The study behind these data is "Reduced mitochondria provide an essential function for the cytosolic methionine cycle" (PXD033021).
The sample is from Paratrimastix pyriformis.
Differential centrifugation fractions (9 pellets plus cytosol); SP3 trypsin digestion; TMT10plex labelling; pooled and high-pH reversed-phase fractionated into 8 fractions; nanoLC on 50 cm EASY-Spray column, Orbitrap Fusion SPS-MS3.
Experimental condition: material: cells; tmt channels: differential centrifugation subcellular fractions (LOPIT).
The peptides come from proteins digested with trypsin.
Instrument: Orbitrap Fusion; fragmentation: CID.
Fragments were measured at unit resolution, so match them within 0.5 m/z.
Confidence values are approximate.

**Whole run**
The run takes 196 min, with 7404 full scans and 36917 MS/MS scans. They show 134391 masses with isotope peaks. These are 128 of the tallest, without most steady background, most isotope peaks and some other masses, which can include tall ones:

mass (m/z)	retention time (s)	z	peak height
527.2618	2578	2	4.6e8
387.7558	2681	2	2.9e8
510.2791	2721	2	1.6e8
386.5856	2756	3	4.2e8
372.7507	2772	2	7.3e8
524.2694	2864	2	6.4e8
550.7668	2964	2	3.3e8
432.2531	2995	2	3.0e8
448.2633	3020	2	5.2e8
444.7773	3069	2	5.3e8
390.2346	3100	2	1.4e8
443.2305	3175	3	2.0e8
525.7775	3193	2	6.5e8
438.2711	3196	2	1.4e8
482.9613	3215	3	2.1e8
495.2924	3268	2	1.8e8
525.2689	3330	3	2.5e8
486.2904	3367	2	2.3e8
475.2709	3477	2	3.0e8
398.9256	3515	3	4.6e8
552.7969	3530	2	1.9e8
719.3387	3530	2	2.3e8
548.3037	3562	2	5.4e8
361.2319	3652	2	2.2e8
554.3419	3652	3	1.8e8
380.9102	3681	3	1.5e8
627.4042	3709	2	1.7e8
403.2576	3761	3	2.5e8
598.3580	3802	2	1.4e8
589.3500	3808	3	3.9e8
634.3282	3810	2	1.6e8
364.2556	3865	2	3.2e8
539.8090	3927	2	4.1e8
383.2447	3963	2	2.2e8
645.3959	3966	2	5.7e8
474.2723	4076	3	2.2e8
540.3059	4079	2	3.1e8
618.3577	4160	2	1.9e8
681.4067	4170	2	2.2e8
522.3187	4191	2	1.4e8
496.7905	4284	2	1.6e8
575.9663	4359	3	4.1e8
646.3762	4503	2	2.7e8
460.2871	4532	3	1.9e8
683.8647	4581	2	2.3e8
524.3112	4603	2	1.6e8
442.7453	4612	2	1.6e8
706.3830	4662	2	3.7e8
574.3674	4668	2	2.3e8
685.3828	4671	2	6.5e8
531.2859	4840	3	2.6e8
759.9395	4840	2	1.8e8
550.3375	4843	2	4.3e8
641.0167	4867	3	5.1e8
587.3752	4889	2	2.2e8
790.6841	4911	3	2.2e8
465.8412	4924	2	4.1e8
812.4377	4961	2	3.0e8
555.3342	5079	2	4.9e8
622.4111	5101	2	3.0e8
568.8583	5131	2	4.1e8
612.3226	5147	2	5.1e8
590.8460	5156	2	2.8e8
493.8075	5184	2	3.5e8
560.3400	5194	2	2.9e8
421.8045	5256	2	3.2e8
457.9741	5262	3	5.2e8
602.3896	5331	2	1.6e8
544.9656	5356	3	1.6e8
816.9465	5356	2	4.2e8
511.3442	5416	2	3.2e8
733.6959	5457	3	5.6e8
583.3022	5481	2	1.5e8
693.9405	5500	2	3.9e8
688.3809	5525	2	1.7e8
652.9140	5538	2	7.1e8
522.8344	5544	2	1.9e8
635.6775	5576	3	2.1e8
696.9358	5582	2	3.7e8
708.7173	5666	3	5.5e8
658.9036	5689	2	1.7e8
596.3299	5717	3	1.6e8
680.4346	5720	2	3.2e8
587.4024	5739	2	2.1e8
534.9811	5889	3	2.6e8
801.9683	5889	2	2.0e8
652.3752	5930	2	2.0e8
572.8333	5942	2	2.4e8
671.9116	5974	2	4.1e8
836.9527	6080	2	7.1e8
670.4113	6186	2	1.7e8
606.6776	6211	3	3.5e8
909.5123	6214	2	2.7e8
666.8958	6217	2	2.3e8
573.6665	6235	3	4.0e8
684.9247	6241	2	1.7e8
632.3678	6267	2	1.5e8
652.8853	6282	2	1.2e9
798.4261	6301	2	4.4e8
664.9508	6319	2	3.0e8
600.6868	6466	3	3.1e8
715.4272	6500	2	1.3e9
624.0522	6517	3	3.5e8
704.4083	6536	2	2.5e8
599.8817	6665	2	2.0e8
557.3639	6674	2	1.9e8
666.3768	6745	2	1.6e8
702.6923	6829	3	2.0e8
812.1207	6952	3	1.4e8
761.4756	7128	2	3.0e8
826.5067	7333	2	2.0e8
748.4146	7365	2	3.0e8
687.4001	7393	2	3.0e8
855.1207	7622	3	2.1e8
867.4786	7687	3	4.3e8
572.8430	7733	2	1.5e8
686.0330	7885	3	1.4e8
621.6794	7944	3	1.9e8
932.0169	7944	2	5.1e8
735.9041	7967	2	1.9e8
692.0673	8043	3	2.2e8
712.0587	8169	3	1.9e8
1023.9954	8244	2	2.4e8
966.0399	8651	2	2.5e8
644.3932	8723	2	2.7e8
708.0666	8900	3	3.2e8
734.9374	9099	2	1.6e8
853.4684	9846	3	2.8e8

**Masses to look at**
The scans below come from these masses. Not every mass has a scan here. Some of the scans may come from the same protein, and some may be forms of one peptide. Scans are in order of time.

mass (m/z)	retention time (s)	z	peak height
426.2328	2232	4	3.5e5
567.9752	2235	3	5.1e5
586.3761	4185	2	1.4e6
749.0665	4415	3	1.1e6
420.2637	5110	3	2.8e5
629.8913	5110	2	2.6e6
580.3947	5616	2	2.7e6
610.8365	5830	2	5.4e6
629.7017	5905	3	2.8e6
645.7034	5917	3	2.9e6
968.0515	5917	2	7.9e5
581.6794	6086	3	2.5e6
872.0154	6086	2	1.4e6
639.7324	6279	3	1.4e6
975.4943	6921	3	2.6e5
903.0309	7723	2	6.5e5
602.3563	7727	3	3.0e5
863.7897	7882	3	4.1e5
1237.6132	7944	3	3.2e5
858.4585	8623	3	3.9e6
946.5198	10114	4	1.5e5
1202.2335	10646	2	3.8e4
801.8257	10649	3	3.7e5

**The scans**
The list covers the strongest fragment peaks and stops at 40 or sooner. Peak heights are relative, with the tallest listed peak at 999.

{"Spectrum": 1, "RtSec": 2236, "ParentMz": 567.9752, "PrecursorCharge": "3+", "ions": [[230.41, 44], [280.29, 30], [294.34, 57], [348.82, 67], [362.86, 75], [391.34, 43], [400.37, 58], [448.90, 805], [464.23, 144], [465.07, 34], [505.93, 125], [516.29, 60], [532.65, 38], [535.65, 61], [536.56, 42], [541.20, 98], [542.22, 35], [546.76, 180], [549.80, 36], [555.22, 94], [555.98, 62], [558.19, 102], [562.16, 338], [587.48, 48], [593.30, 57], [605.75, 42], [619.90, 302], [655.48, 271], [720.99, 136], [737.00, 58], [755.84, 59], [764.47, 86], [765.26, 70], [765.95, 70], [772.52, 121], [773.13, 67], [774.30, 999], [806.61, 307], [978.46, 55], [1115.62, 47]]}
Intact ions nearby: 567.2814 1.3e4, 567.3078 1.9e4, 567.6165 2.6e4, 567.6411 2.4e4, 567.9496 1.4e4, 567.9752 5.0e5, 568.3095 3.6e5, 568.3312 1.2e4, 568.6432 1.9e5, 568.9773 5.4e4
Fragment assignments:
  294.34 b1^2
  362.86 b2^2
  391.34 b3^2
  448.90 b4^2
  464.23 y4
  465.07 y4 13C
  505.93 b5^2
  546.76 b6-NH3^2 or b6-H2O^2
  555.22 b6^2
  558.19 y10^2
  562.16 prec-H2O^3
  587.48 b1
  593.30 y5
  619.90 b7^2
  655.48 b8^2
  720.99 b9^2
  764.47 b10^2 or b3-NH3
  806.61 y7
  978.46 y9
  1115.62 y10
Possible peptides:
- (tmt)-K(tmt)HGDNVEAMSR, probability 0.99
Protein: Nucleolar protein 16 (PAPYR_10431, A0ABQ8U613)

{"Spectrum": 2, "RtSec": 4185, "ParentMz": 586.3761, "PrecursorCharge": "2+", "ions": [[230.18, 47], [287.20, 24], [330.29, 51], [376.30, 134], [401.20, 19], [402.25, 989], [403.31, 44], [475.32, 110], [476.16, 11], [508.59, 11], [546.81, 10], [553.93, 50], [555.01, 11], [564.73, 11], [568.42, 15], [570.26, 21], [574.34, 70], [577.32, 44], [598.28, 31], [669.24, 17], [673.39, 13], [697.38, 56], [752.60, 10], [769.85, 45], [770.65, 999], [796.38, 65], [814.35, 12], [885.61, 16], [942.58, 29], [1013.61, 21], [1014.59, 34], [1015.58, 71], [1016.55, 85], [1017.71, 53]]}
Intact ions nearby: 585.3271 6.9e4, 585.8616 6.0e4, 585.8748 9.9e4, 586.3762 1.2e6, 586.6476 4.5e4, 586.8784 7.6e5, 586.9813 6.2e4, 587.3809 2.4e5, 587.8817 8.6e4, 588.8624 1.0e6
Fragment assignments:
  287.20 b1
  376.30 y1
  402.25 b2
  403.31 b2 13C
  475.32 y2
  476.16 y2 13C
  570.26 a4
  574.34 y3
  577.32 prec-H2O^2
  598.28 b4
  697.38 b5
  770.65 y5
  796.38 b6
Possible peptides:
- (tmt)-GDPVVVK(tmt), probability 0.99
Protein: Protein kinase domain-containing protein (PAPYR_9454, A0ABQ8U8A8)

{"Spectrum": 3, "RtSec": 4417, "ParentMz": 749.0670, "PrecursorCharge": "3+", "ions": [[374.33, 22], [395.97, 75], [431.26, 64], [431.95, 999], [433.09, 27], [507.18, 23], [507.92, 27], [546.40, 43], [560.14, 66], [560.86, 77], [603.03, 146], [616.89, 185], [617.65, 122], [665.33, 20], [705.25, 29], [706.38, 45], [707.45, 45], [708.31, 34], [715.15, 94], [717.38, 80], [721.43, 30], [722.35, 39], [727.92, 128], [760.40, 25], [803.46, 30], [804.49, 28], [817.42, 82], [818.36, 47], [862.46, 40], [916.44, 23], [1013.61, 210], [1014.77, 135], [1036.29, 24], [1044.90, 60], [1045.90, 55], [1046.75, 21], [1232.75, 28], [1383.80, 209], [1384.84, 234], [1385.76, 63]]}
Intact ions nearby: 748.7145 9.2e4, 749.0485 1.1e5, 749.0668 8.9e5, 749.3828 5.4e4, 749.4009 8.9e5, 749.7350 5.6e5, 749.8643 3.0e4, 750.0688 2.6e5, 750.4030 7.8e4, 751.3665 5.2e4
Fragment assignments:
  374.33 b2^2
  431.95 b3^2
  507.18 y10^2
  616.89 b6^2
  715.15 b8^2
  760.40 y7
  817.42 y8
  818.36 y8 13C
  862.46 b3
  916.44 y9
  1013.61 y10
  1014.77 y10 13C
  1036.29 b15^2
  1232.75 b6
  1383.80 y13
Possible peptides:
- (tmt)-C(cam)K(tmt)DPC(cam)LPVGPNSSTVR, probability 0.99
Protein: Protein kinase domain-containing protein (PAPYR_9454, A0ABQ8U8A8)

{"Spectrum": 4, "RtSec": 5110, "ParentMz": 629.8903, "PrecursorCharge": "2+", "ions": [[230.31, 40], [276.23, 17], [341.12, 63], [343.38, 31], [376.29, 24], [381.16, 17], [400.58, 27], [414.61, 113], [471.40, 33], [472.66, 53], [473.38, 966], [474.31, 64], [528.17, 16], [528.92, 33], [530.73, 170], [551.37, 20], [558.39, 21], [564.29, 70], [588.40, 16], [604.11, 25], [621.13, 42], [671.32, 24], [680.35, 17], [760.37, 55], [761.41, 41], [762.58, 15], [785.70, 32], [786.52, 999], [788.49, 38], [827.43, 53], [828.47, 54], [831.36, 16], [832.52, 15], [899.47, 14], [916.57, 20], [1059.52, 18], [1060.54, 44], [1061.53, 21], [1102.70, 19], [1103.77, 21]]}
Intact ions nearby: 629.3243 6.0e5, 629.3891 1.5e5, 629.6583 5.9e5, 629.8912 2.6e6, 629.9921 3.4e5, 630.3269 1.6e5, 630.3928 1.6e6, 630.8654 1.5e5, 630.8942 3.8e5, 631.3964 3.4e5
Fragment assignments:
  343.38 b1
  376.29 y1
  471.40 b2
  473.38 y2
  474.31 y2 13C
  558.39 b3
  588.40 y3
  621.13 prec-H2O^2
  671.32 b4
  786.52 b5
  788.49 y5
  916.57 y6
Possible peptides:
- (tmt)-LQSLDPK(tmt), probability 0.98
Protein: Protein kinase domain-containing protein (PAPYR_9454, A0ABQ8U8A8)

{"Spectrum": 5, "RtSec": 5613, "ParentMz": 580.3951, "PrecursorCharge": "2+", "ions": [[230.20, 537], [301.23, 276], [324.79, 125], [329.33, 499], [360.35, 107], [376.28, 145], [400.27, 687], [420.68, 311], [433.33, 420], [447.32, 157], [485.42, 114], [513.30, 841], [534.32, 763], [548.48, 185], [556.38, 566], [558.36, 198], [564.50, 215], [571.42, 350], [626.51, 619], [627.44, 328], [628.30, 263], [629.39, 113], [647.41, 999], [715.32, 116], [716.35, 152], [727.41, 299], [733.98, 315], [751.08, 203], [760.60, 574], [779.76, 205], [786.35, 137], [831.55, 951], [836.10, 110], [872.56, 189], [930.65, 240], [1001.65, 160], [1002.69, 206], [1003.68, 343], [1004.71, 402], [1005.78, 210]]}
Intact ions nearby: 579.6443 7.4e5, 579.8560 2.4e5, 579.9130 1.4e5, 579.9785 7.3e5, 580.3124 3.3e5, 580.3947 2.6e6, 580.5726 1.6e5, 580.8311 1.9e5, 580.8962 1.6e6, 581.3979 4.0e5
Fragment assignments:
  301.23 a1
  329.33 b1
  376.28 y1
  400.27 b2
  433.33 y2
  485.42 a3
  513.30 b3
  534.32 y3
  571.42 prec-H2O^2
  626.51 b4
  627.44 b4 13C
  647.41 y4
  727.41 b5
  760.60 y5
  831.55 y6
Possible peptides:
- (tmt)-VAILTGK(tmt), probability 0.99
Protein: Protein kinase domain-containing protein (PAPYR_9454, A0ABQ8U8A8)

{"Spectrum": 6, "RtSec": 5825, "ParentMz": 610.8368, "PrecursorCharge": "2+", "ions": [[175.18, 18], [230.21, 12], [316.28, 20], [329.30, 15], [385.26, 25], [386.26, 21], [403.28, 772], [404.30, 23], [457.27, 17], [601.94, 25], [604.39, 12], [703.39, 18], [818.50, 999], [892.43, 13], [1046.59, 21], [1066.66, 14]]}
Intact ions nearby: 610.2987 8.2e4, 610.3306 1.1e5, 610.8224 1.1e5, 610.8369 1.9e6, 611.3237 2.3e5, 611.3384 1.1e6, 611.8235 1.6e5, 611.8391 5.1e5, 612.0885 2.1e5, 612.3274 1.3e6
Fragment assignments:
  175.18 y1
  329.30 b1
  385.26 y3-H2O
  403.28 y3
  404.30 y3 13C
  601.94 prec-H2O^2
  604.39 b3
  703.39 b4
  818.50 b5
  892.43 y7
  1046.59 b7
Possible peptides:
- (tmt)-VQFVDPMR, probability 0.99
Protein: Nucleolar protein 16 (PAPYR_10431, A0ABQ8U613)

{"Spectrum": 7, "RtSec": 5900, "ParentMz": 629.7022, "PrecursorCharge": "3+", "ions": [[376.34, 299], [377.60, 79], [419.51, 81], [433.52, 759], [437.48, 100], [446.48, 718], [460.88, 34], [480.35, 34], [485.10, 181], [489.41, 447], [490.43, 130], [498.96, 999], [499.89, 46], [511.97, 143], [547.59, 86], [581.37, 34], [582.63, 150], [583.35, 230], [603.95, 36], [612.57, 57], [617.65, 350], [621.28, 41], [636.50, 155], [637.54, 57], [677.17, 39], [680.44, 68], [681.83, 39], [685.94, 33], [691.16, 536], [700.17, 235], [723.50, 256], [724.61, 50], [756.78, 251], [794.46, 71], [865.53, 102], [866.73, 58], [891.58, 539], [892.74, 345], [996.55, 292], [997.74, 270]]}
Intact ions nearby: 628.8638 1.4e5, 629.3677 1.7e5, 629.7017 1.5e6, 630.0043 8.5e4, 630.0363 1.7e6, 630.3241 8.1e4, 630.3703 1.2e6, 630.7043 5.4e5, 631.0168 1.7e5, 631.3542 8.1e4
Fragment assignments:
  376.34 y1
  433.52 b6^2
  437.48 y6-H2O^2
  446.48 y6^2
  480.35 b2
  489.41 y2
  490.43 y2 13C
  498.96 b7^2
  511.97 y7^2
  547.59 b8^2
  581.37 b3
  636.50 y3
  637.54 y3 13C
  680.44 b4
  700.17 b11^2
  723.50 y4
  724.61 y4 13C
  756.78 b12^2
  794.46 y5
  865.53 b6
  891.58 y6
  892.74 y6 13C
  996.55 b7
Possible peptides:
- (tmt)-LHTVGQMPASFIK(tmt), probability 0.99
Protein: Nucleolar protein 16 (PAPYR_10431, A0ABQ8U613)

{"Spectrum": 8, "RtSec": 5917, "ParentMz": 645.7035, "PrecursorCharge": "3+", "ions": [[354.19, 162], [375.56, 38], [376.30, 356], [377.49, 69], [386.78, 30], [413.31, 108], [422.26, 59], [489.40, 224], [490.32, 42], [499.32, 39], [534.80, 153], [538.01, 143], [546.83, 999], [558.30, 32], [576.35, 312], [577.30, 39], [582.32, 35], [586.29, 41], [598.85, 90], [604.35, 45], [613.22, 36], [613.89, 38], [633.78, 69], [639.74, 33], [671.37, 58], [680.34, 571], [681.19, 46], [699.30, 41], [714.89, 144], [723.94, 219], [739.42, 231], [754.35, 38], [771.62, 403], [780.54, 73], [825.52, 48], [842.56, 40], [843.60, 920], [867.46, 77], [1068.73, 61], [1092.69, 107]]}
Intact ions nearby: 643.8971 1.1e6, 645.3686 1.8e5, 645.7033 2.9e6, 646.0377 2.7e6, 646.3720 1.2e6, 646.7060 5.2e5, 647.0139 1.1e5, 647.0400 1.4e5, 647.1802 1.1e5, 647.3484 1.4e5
Fragment assignments:
  376.30 y1
  377.49 y1 13C
  413.31 b7-H2O^2
  422.26 b7^2
  489.40 y2
  499.32 b9^2
  534.80 b10^2
  538.01 y8-H2O^2
  546.83 y8^2
  576.35 y3
  577.30 y3 13C
  582.32 y9^2
  598.85 b11^2
  671.37 b5
  680.34 b12^2
  714.89 b13-H2O^2
  723.94 b13^2
  739.42 y4
  754.35 b6-H2O
  771.62 b14-H2O^2
  780.54 b14^2
  825.52 b7-H2O
  843.60 b7
  867.46 y5
  1068.73 b10
  1092.69 y8
Possible peptides:
- (tmt)-LAAADTAPGAQYSLK(tmt), probability 0.99
Protein: Protein kinase domain-containing protein (PAPYR_9454, A0ABQ8U8A8)

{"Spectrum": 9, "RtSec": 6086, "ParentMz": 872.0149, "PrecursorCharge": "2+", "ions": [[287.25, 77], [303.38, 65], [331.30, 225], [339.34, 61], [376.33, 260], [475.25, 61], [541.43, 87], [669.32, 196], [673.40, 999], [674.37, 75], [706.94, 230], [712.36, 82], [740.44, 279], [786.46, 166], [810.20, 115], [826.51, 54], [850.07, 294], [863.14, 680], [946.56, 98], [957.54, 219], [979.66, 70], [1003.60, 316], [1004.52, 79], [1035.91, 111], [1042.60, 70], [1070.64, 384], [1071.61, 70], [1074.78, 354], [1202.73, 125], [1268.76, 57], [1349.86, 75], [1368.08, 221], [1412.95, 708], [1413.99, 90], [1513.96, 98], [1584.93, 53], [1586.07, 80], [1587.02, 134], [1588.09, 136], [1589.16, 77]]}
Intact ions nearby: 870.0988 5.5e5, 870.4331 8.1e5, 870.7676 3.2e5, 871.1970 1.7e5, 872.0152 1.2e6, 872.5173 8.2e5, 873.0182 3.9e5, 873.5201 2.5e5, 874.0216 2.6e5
Fragment assignments:
  303.38 a1
  331.30 b1
  376.33 y1
  475.25 y2
  541.43 b3
  669.32 b4
  673.40 y4
  674.37 y4 13C
  706.94 y11^2
  712.36 a5
  740.44 b5
  786.46 y5
  863.14 prec-H2O^2
  946.56 y6
  957.54 b7
  1003.60 y7
  1004.52 y7 13C
  1042.60 a8
  1070.64 b8
  1071.61 b8 13C
  1074.78 y8
  1202.73 y9
  1268.76 b10
  1349.86 b11-H2O
  1412.95 y11
  1413.99 y11 13C
Possible peptides:
- (tmt)-TPLQAGC(cam)LPTVK(tmt), probability 0.99
Protein: Protein kinase domain-containing protein (PAPYR_9454, A0ABQ8U8A8)

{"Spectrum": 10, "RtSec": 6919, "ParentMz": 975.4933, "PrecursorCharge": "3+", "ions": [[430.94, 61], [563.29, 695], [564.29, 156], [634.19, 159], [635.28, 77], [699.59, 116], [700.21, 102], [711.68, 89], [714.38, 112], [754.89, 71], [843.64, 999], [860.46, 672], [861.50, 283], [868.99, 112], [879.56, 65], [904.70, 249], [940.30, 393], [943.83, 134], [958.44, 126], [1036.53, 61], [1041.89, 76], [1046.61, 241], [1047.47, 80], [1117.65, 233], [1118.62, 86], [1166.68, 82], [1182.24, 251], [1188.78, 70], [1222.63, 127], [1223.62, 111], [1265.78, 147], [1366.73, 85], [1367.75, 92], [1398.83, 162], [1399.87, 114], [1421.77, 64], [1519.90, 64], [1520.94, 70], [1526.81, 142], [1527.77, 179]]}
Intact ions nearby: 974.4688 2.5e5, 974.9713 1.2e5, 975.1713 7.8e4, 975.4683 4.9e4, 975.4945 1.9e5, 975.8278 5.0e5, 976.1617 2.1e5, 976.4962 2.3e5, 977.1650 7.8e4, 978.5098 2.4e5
Fragment assignments:
  430.94 y8^2
  563.29 y5
  564.29 y5 13C
  634.19 y6
  635.28 y6 13C
  700.21 y14^2
  714.38 b5
  843.64 b6
  860.46 y8
  861.50 y8 13C
  868.99 b14^2
  904.70 b15^2
  940.30 b16^2
  958.44 y9-NH3
  1041.89 y20^2
  1046.61 y10
  1047.47 y10 13C
  1117.65 y11
  1118.62 y11 13C
  1166.68 b9
  1188.78 y12
  1265.78 b10
  1366.73 b11
  1398.83 y14
  1399.87 y14 13C
  1526.81 b12
Possible peptides:
- (tmt)-DGIAQEPPEVTC(cam)PLAAADPEAPPPPR, probability 0.99
Protein: Protein kinase domain-containing protein (PAPYR_9454, A0ABQ8U8A8)

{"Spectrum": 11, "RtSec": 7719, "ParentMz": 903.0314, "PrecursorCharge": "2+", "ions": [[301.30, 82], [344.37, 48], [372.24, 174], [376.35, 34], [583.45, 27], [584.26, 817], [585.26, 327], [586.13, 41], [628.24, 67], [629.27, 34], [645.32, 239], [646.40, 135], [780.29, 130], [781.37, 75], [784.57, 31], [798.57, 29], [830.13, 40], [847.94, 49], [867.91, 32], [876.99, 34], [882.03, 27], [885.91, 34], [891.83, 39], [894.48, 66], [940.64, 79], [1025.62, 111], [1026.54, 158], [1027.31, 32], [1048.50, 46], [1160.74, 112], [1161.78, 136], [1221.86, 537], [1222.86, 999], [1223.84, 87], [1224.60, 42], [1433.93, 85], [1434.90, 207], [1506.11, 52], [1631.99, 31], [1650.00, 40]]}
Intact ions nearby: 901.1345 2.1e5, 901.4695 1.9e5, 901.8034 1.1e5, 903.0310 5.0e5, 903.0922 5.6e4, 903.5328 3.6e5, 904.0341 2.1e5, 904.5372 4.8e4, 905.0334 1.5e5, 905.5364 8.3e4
Fragment assignments:
  301.30 b1
  344.37 a2
  372.24 b2
  584.26 b4
  585.26 b4 13C
  628.24 y5-NH3
  629.27 y5-NH3 13C
  645.32 y5
  780.29 b6
  781.37 b6 13C
  1025.62 y9
  1160.74 b10
  1221.86 y11
  1433.93 y13
Possible peptides:
- (tmt)-AAPDPVPVAIPPYLR, probability 0.90
Protein: Protein kinase domain-containing protein (PAPYR_9454, A0ABQ8U8A8)

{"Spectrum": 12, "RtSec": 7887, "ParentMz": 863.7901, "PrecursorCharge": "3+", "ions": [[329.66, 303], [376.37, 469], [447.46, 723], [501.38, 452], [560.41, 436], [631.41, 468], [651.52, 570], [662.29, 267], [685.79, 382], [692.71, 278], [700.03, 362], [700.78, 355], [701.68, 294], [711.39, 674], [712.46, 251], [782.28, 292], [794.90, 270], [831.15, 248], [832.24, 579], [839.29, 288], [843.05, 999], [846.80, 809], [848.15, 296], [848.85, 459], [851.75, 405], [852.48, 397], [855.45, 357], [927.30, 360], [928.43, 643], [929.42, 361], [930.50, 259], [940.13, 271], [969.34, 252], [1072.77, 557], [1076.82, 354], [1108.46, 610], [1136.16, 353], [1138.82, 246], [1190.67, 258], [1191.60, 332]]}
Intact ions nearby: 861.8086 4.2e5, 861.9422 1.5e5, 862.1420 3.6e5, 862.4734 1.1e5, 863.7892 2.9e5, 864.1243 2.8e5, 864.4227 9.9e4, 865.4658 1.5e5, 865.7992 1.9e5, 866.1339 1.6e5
Fragment assignments:
  376.37 y1
  447.46 y2
  501.38 b3
  560.41 y3
  631.41 y4
  700.78 b11^2
  711.39 b5
  712.46 b5 13C
  928.43 y7
  929.42 y7 13C
  940.13 y15^2
  1190.67 y9
Possible peptides:
- (tmt)-EAAPLPDVDYVDM(ox)PAEALAK(tmt), probability 0.90
Protein: Nucleolar protein 16 (PAPYR_10431, A0ABQ8U613)

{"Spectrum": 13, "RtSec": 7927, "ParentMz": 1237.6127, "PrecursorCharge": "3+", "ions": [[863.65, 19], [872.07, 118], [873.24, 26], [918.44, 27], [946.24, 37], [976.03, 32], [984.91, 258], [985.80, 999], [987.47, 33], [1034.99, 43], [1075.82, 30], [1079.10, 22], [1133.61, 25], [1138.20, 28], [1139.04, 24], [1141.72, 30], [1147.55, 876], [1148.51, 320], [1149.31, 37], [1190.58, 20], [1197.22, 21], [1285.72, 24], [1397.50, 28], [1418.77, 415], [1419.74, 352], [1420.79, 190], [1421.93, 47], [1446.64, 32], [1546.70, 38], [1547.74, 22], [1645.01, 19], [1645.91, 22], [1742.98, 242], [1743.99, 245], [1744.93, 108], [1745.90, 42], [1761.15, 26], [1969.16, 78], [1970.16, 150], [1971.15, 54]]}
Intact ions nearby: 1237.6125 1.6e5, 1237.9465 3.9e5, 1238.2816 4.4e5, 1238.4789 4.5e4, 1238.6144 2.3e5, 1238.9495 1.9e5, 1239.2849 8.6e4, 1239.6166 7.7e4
Fragment assignments:
  872.07 b15^2
  918.44 b7
  976.03 y18-H2O^2
  984.91 y18^2
  987.47 b8-H2O
  1138.20 y21-H2O^2
  1147.55 y21^2
  1285.72 y12
  1397.50 y26^2
  1418.77 b12
  1419.74 b12 13C
  1446.64 y27^2
  1546.70 y14
  1547.74 y14 13C
  1645.91 y15
  1742.98 b15
  1743.99 b15 13C
  1969.16 y18
Possible peptides:
- (tmt)-ATISGC(cam)VSQDGIPQVPPEVTC(cam)PLEGEDGQATLR, probability 0.90
Protein: Protein kinase domain-containing protein (PAPYR_9454, A0ABQ8U8A8)

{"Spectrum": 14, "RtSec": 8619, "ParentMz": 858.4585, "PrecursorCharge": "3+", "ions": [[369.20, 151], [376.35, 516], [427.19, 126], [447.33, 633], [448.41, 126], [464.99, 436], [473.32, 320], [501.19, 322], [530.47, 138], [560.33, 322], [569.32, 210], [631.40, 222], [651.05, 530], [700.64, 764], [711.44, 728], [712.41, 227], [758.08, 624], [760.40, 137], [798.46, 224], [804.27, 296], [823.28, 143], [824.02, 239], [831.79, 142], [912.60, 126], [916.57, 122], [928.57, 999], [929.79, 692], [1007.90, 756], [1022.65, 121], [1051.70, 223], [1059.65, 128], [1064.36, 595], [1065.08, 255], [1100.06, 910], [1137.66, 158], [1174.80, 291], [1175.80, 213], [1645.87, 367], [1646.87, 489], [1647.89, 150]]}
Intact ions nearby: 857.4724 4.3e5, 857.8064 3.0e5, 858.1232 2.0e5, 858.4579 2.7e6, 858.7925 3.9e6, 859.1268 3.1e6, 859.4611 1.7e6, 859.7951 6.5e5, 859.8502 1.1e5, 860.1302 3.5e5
Against scan 12, this peptide measures about 15.99 Da lighter. Recurring here: scan 12's b3, b5, b11^2, y1, y2, y3, y4 and y7. Moved by the same mass: scan 12's y9 to 1174.80.
Fragment assignments:
  376.35 y1
  447.33 y2
  448.41 y2 13C
  464.99 y7^2
  473.32 a3
  501.19 b3
  530.47 y8^2
  560.33 y3
  569.32 b9^2
  631.40 y4
  651.05 b10^2
  700.64 b11^2
  711.44 b5
  712.41 b5 13C
  758.08 b12^2
  760.40 y5
  823.28 b13^2
  831.79 y6
  928.57 y7
  1007.90 b17^2
  1022.65 b8
  1059.65 y8
  1064.36 b18^2
  1137.66 b9
  1174.80 y9
  1175.80 y9 13C
  1645.87 b13
Possible peptides:
- (tmt)-EAAPLPDVDYVDMPAEALAK(tmt), probability 0.99
Protein: Nucleolar protein 16 (PAPYR_10431, A0ABQ8U613)

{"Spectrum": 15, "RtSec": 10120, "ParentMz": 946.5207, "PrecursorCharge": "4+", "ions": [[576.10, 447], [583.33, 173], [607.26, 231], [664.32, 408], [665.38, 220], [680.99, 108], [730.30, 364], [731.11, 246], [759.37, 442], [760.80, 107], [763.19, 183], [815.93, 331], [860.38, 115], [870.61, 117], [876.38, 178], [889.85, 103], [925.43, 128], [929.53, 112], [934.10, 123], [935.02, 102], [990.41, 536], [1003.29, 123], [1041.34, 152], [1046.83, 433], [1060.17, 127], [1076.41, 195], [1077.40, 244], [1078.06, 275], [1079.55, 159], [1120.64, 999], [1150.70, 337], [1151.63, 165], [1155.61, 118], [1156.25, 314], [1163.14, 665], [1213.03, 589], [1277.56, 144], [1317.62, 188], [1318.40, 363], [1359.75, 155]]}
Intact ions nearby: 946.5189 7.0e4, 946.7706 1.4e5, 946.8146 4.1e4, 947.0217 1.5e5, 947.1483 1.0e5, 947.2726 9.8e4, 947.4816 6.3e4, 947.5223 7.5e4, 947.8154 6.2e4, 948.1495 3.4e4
Fragment assignments:
  607.26 y5
  664.32 y6
  665.38 y6 13C
  759.37 y7-H2O or b13^2
  1078.06 y21^2
  1079.55 b8
  1120.64 b20^2
  1150.70 b9
  1151.63 b9 13C
  1213.03 b22^2
  1317.62 y26^2
  1359.75 y13
Possible peptides:
- (tmt)-ITATFTTNAPLVGLPQVTIAGQPAEVDALGPTSFR, probability 0.60
- something unlisted, probability 0.40
Protein: Protein kinase domain-containing protein (PAPYR_9454, A0ABQ8U8A8), if the peptide is right

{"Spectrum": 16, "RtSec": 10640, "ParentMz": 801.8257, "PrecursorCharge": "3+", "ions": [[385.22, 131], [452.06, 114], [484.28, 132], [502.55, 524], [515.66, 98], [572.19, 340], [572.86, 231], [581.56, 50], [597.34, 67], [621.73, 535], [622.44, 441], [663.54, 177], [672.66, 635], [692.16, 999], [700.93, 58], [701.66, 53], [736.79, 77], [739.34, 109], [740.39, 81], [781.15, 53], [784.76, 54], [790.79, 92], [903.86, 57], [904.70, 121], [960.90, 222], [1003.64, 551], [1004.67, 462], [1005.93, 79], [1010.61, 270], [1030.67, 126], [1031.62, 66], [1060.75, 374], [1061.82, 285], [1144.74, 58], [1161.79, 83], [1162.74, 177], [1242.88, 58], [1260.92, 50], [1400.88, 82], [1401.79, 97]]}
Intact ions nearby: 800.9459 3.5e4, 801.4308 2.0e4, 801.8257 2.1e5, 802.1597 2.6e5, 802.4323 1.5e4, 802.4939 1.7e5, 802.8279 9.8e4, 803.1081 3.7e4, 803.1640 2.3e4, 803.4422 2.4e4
Fragment assignments:
  385.22 y3
  452.06 b6^2
  484.28 y4
  502.55 y9^2
  581.56 y11^2
  597.34 y5
  663.54 b10-H2O^2
  672.66 b10^2
  692.16 b11-H2O^2
  700.93 b11^2
  739.34 b5
  903.86 b15^2
  960.90 b16^2
  1003.64 y9
  1010.61 b17^2
  1030.67 b7
  1031.62 b7 13C
  1060.75 y10
  1061.82 y10 13C
  1144.74 y11-NH3
  1161.79 y11
  1260.92 y12
  1400.88 b11
Possible peptides:
- (tmt)-GELPLYQIVTGPPLVIVPLR, probability 0.90
Protein: Protein kinase domain-containing protein (PAPYR_9454, A0ABQ8U8A8)

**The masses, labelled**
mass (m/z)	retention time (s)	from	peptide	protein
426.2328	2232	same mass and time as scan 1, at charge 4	(tmt)-K(tmt)HGDNVEAMSR	Nucleolar protein 16 (A0ABQ8U613)
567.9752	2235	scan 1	(tmt)-K(tmt)HGDNVEAMSR	Nucleolar protein 16 (A0ABQ8U613)
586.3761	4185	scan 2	(tmt)-GDPVVVK(tmt)	Protein kinase domain-containing protein (A0ABQ8U8A8)
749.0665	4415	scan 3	(tmt)-C(cam)K(tmt)DPC(cam)LPVGPNSSTVR	Protein kinase domain-containing protein (A0ABQ8U8A8)
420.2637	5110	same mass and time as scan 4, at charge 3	(tmt)-LQSLDPK(tmt)	Protein kinase domain-containing protein (A0ABQ8U8A8)
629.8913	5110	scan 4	(tmt)-LQSLDPK(tmt)	Protein kinase domain-containing protein (A0ABQ8U8A8)
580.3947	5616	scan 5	(tmt)-VAILTGK(tmt)	Protein kinase domain-containing protein (A0ABQ8U8A8)
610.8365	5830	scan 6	(tmt)-VQFVDPMR	Nucleolar protein 16 (A0ABQ8U613)
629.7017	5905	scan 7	(tmt)-LHTVGQMPASFIK(tmt)	Nucleolar protein 16 (A0ABQ8U613)
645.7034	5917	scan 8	(tmt)-LAAADTAPGAQYSLK(tmt)	Protein kinase domain-containing protein (A0ABQ8U8A8)
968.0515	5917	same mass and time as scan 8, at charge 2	(tmt)-LAAADTAPGAQYSLK(tmt)	Protein kinase domain-containing protein (A0ABQ8U8A8)
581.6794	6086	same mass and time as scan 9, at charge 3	(tmt)-TPLQAGC(cam)LPTVK(tmt)	Protein kinase domain-containing protein (A0ABQ8U8A8)
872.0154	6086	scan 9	(tmt)-TPLQAGC(cam)LPTVK(tmt)	Protein kinase domain-containing protein (A0ABQ8U8A8)
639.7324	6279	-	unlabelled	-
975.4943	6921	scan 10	(tmt)-DGIAQEPPEVTC(cam)PLAAADPEAPPPPR	Protein kinase domain-containing protein (A0ABQ8U8A8)
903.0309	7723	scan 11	(tmt)-AAPDPVPVAIPPYLR	Protein kinase domain-containing protein (A0ABQ8U8A8)
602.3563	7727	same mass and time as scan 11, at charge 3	(tmt)-AAPDPVPVAIPPYLR	Protein kinase domain-containing protein (A0ABQ8U8A8)
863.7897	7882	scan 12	(tmt)-EAAPLPDVDYVDM(ox)PAEALAK(tmt)	Nucleolar protein 16 (A0ABQ8U613)
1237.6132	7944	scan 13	(tmt)-ATISGC(cam)VSQDGIPQVPPEVTC(cam)PLEGEDGQATLR	Protein kinase domain-containing protein (A0ABQ8U8A8)
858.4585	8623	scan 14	(tmt)-EAAPLPDVDYVDMPAEALAK(tmt)	Nucleolar protein 16 (A0ABQ8U613)
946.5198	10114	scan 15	(tmt)-ITATFTTNAPLVGLPQVTIAGQPAEVDALGPTSFR (uncertain)	Protein kinase domain-containing protein (A0ABQ8U8A8), if the peptide is right
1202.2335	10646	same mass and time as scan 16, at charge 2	(tmt)-GELPLYQIVTGPPLVIVPLR	Protein kinase domain-containing protein (A0ABQ8U8A8)
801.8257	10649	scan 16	(tmt)-GELPLYQIVTGPPLVIVPLR	Protein kinase domain-containing protein (A0ABQ8U8A8)

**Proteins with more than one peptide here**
- Scans 1, 6, 7, 12 and 14: 4 peptides of Nucleolar protein 16 (PAPYR_10431, A0ABQ8U613). These scans cover residues 80-92, 99-118, 165-172 and 206-216 of its 334 residues.
- Scans 2, 3, 4, 5, 8, 9, 10, 11, 13 and 16: 10 peptides of Protein kinase domain-containing protein (PAPYR_9454, A0ABQ8U8A8). These scans cover residues 91-110, 144-158, 280-286, 458-464, 640-655, 691-702, 845-877, 1077-1102, 1466-1480 and 1525-1531 of its 1752 residues. Scan 15 may belong here too.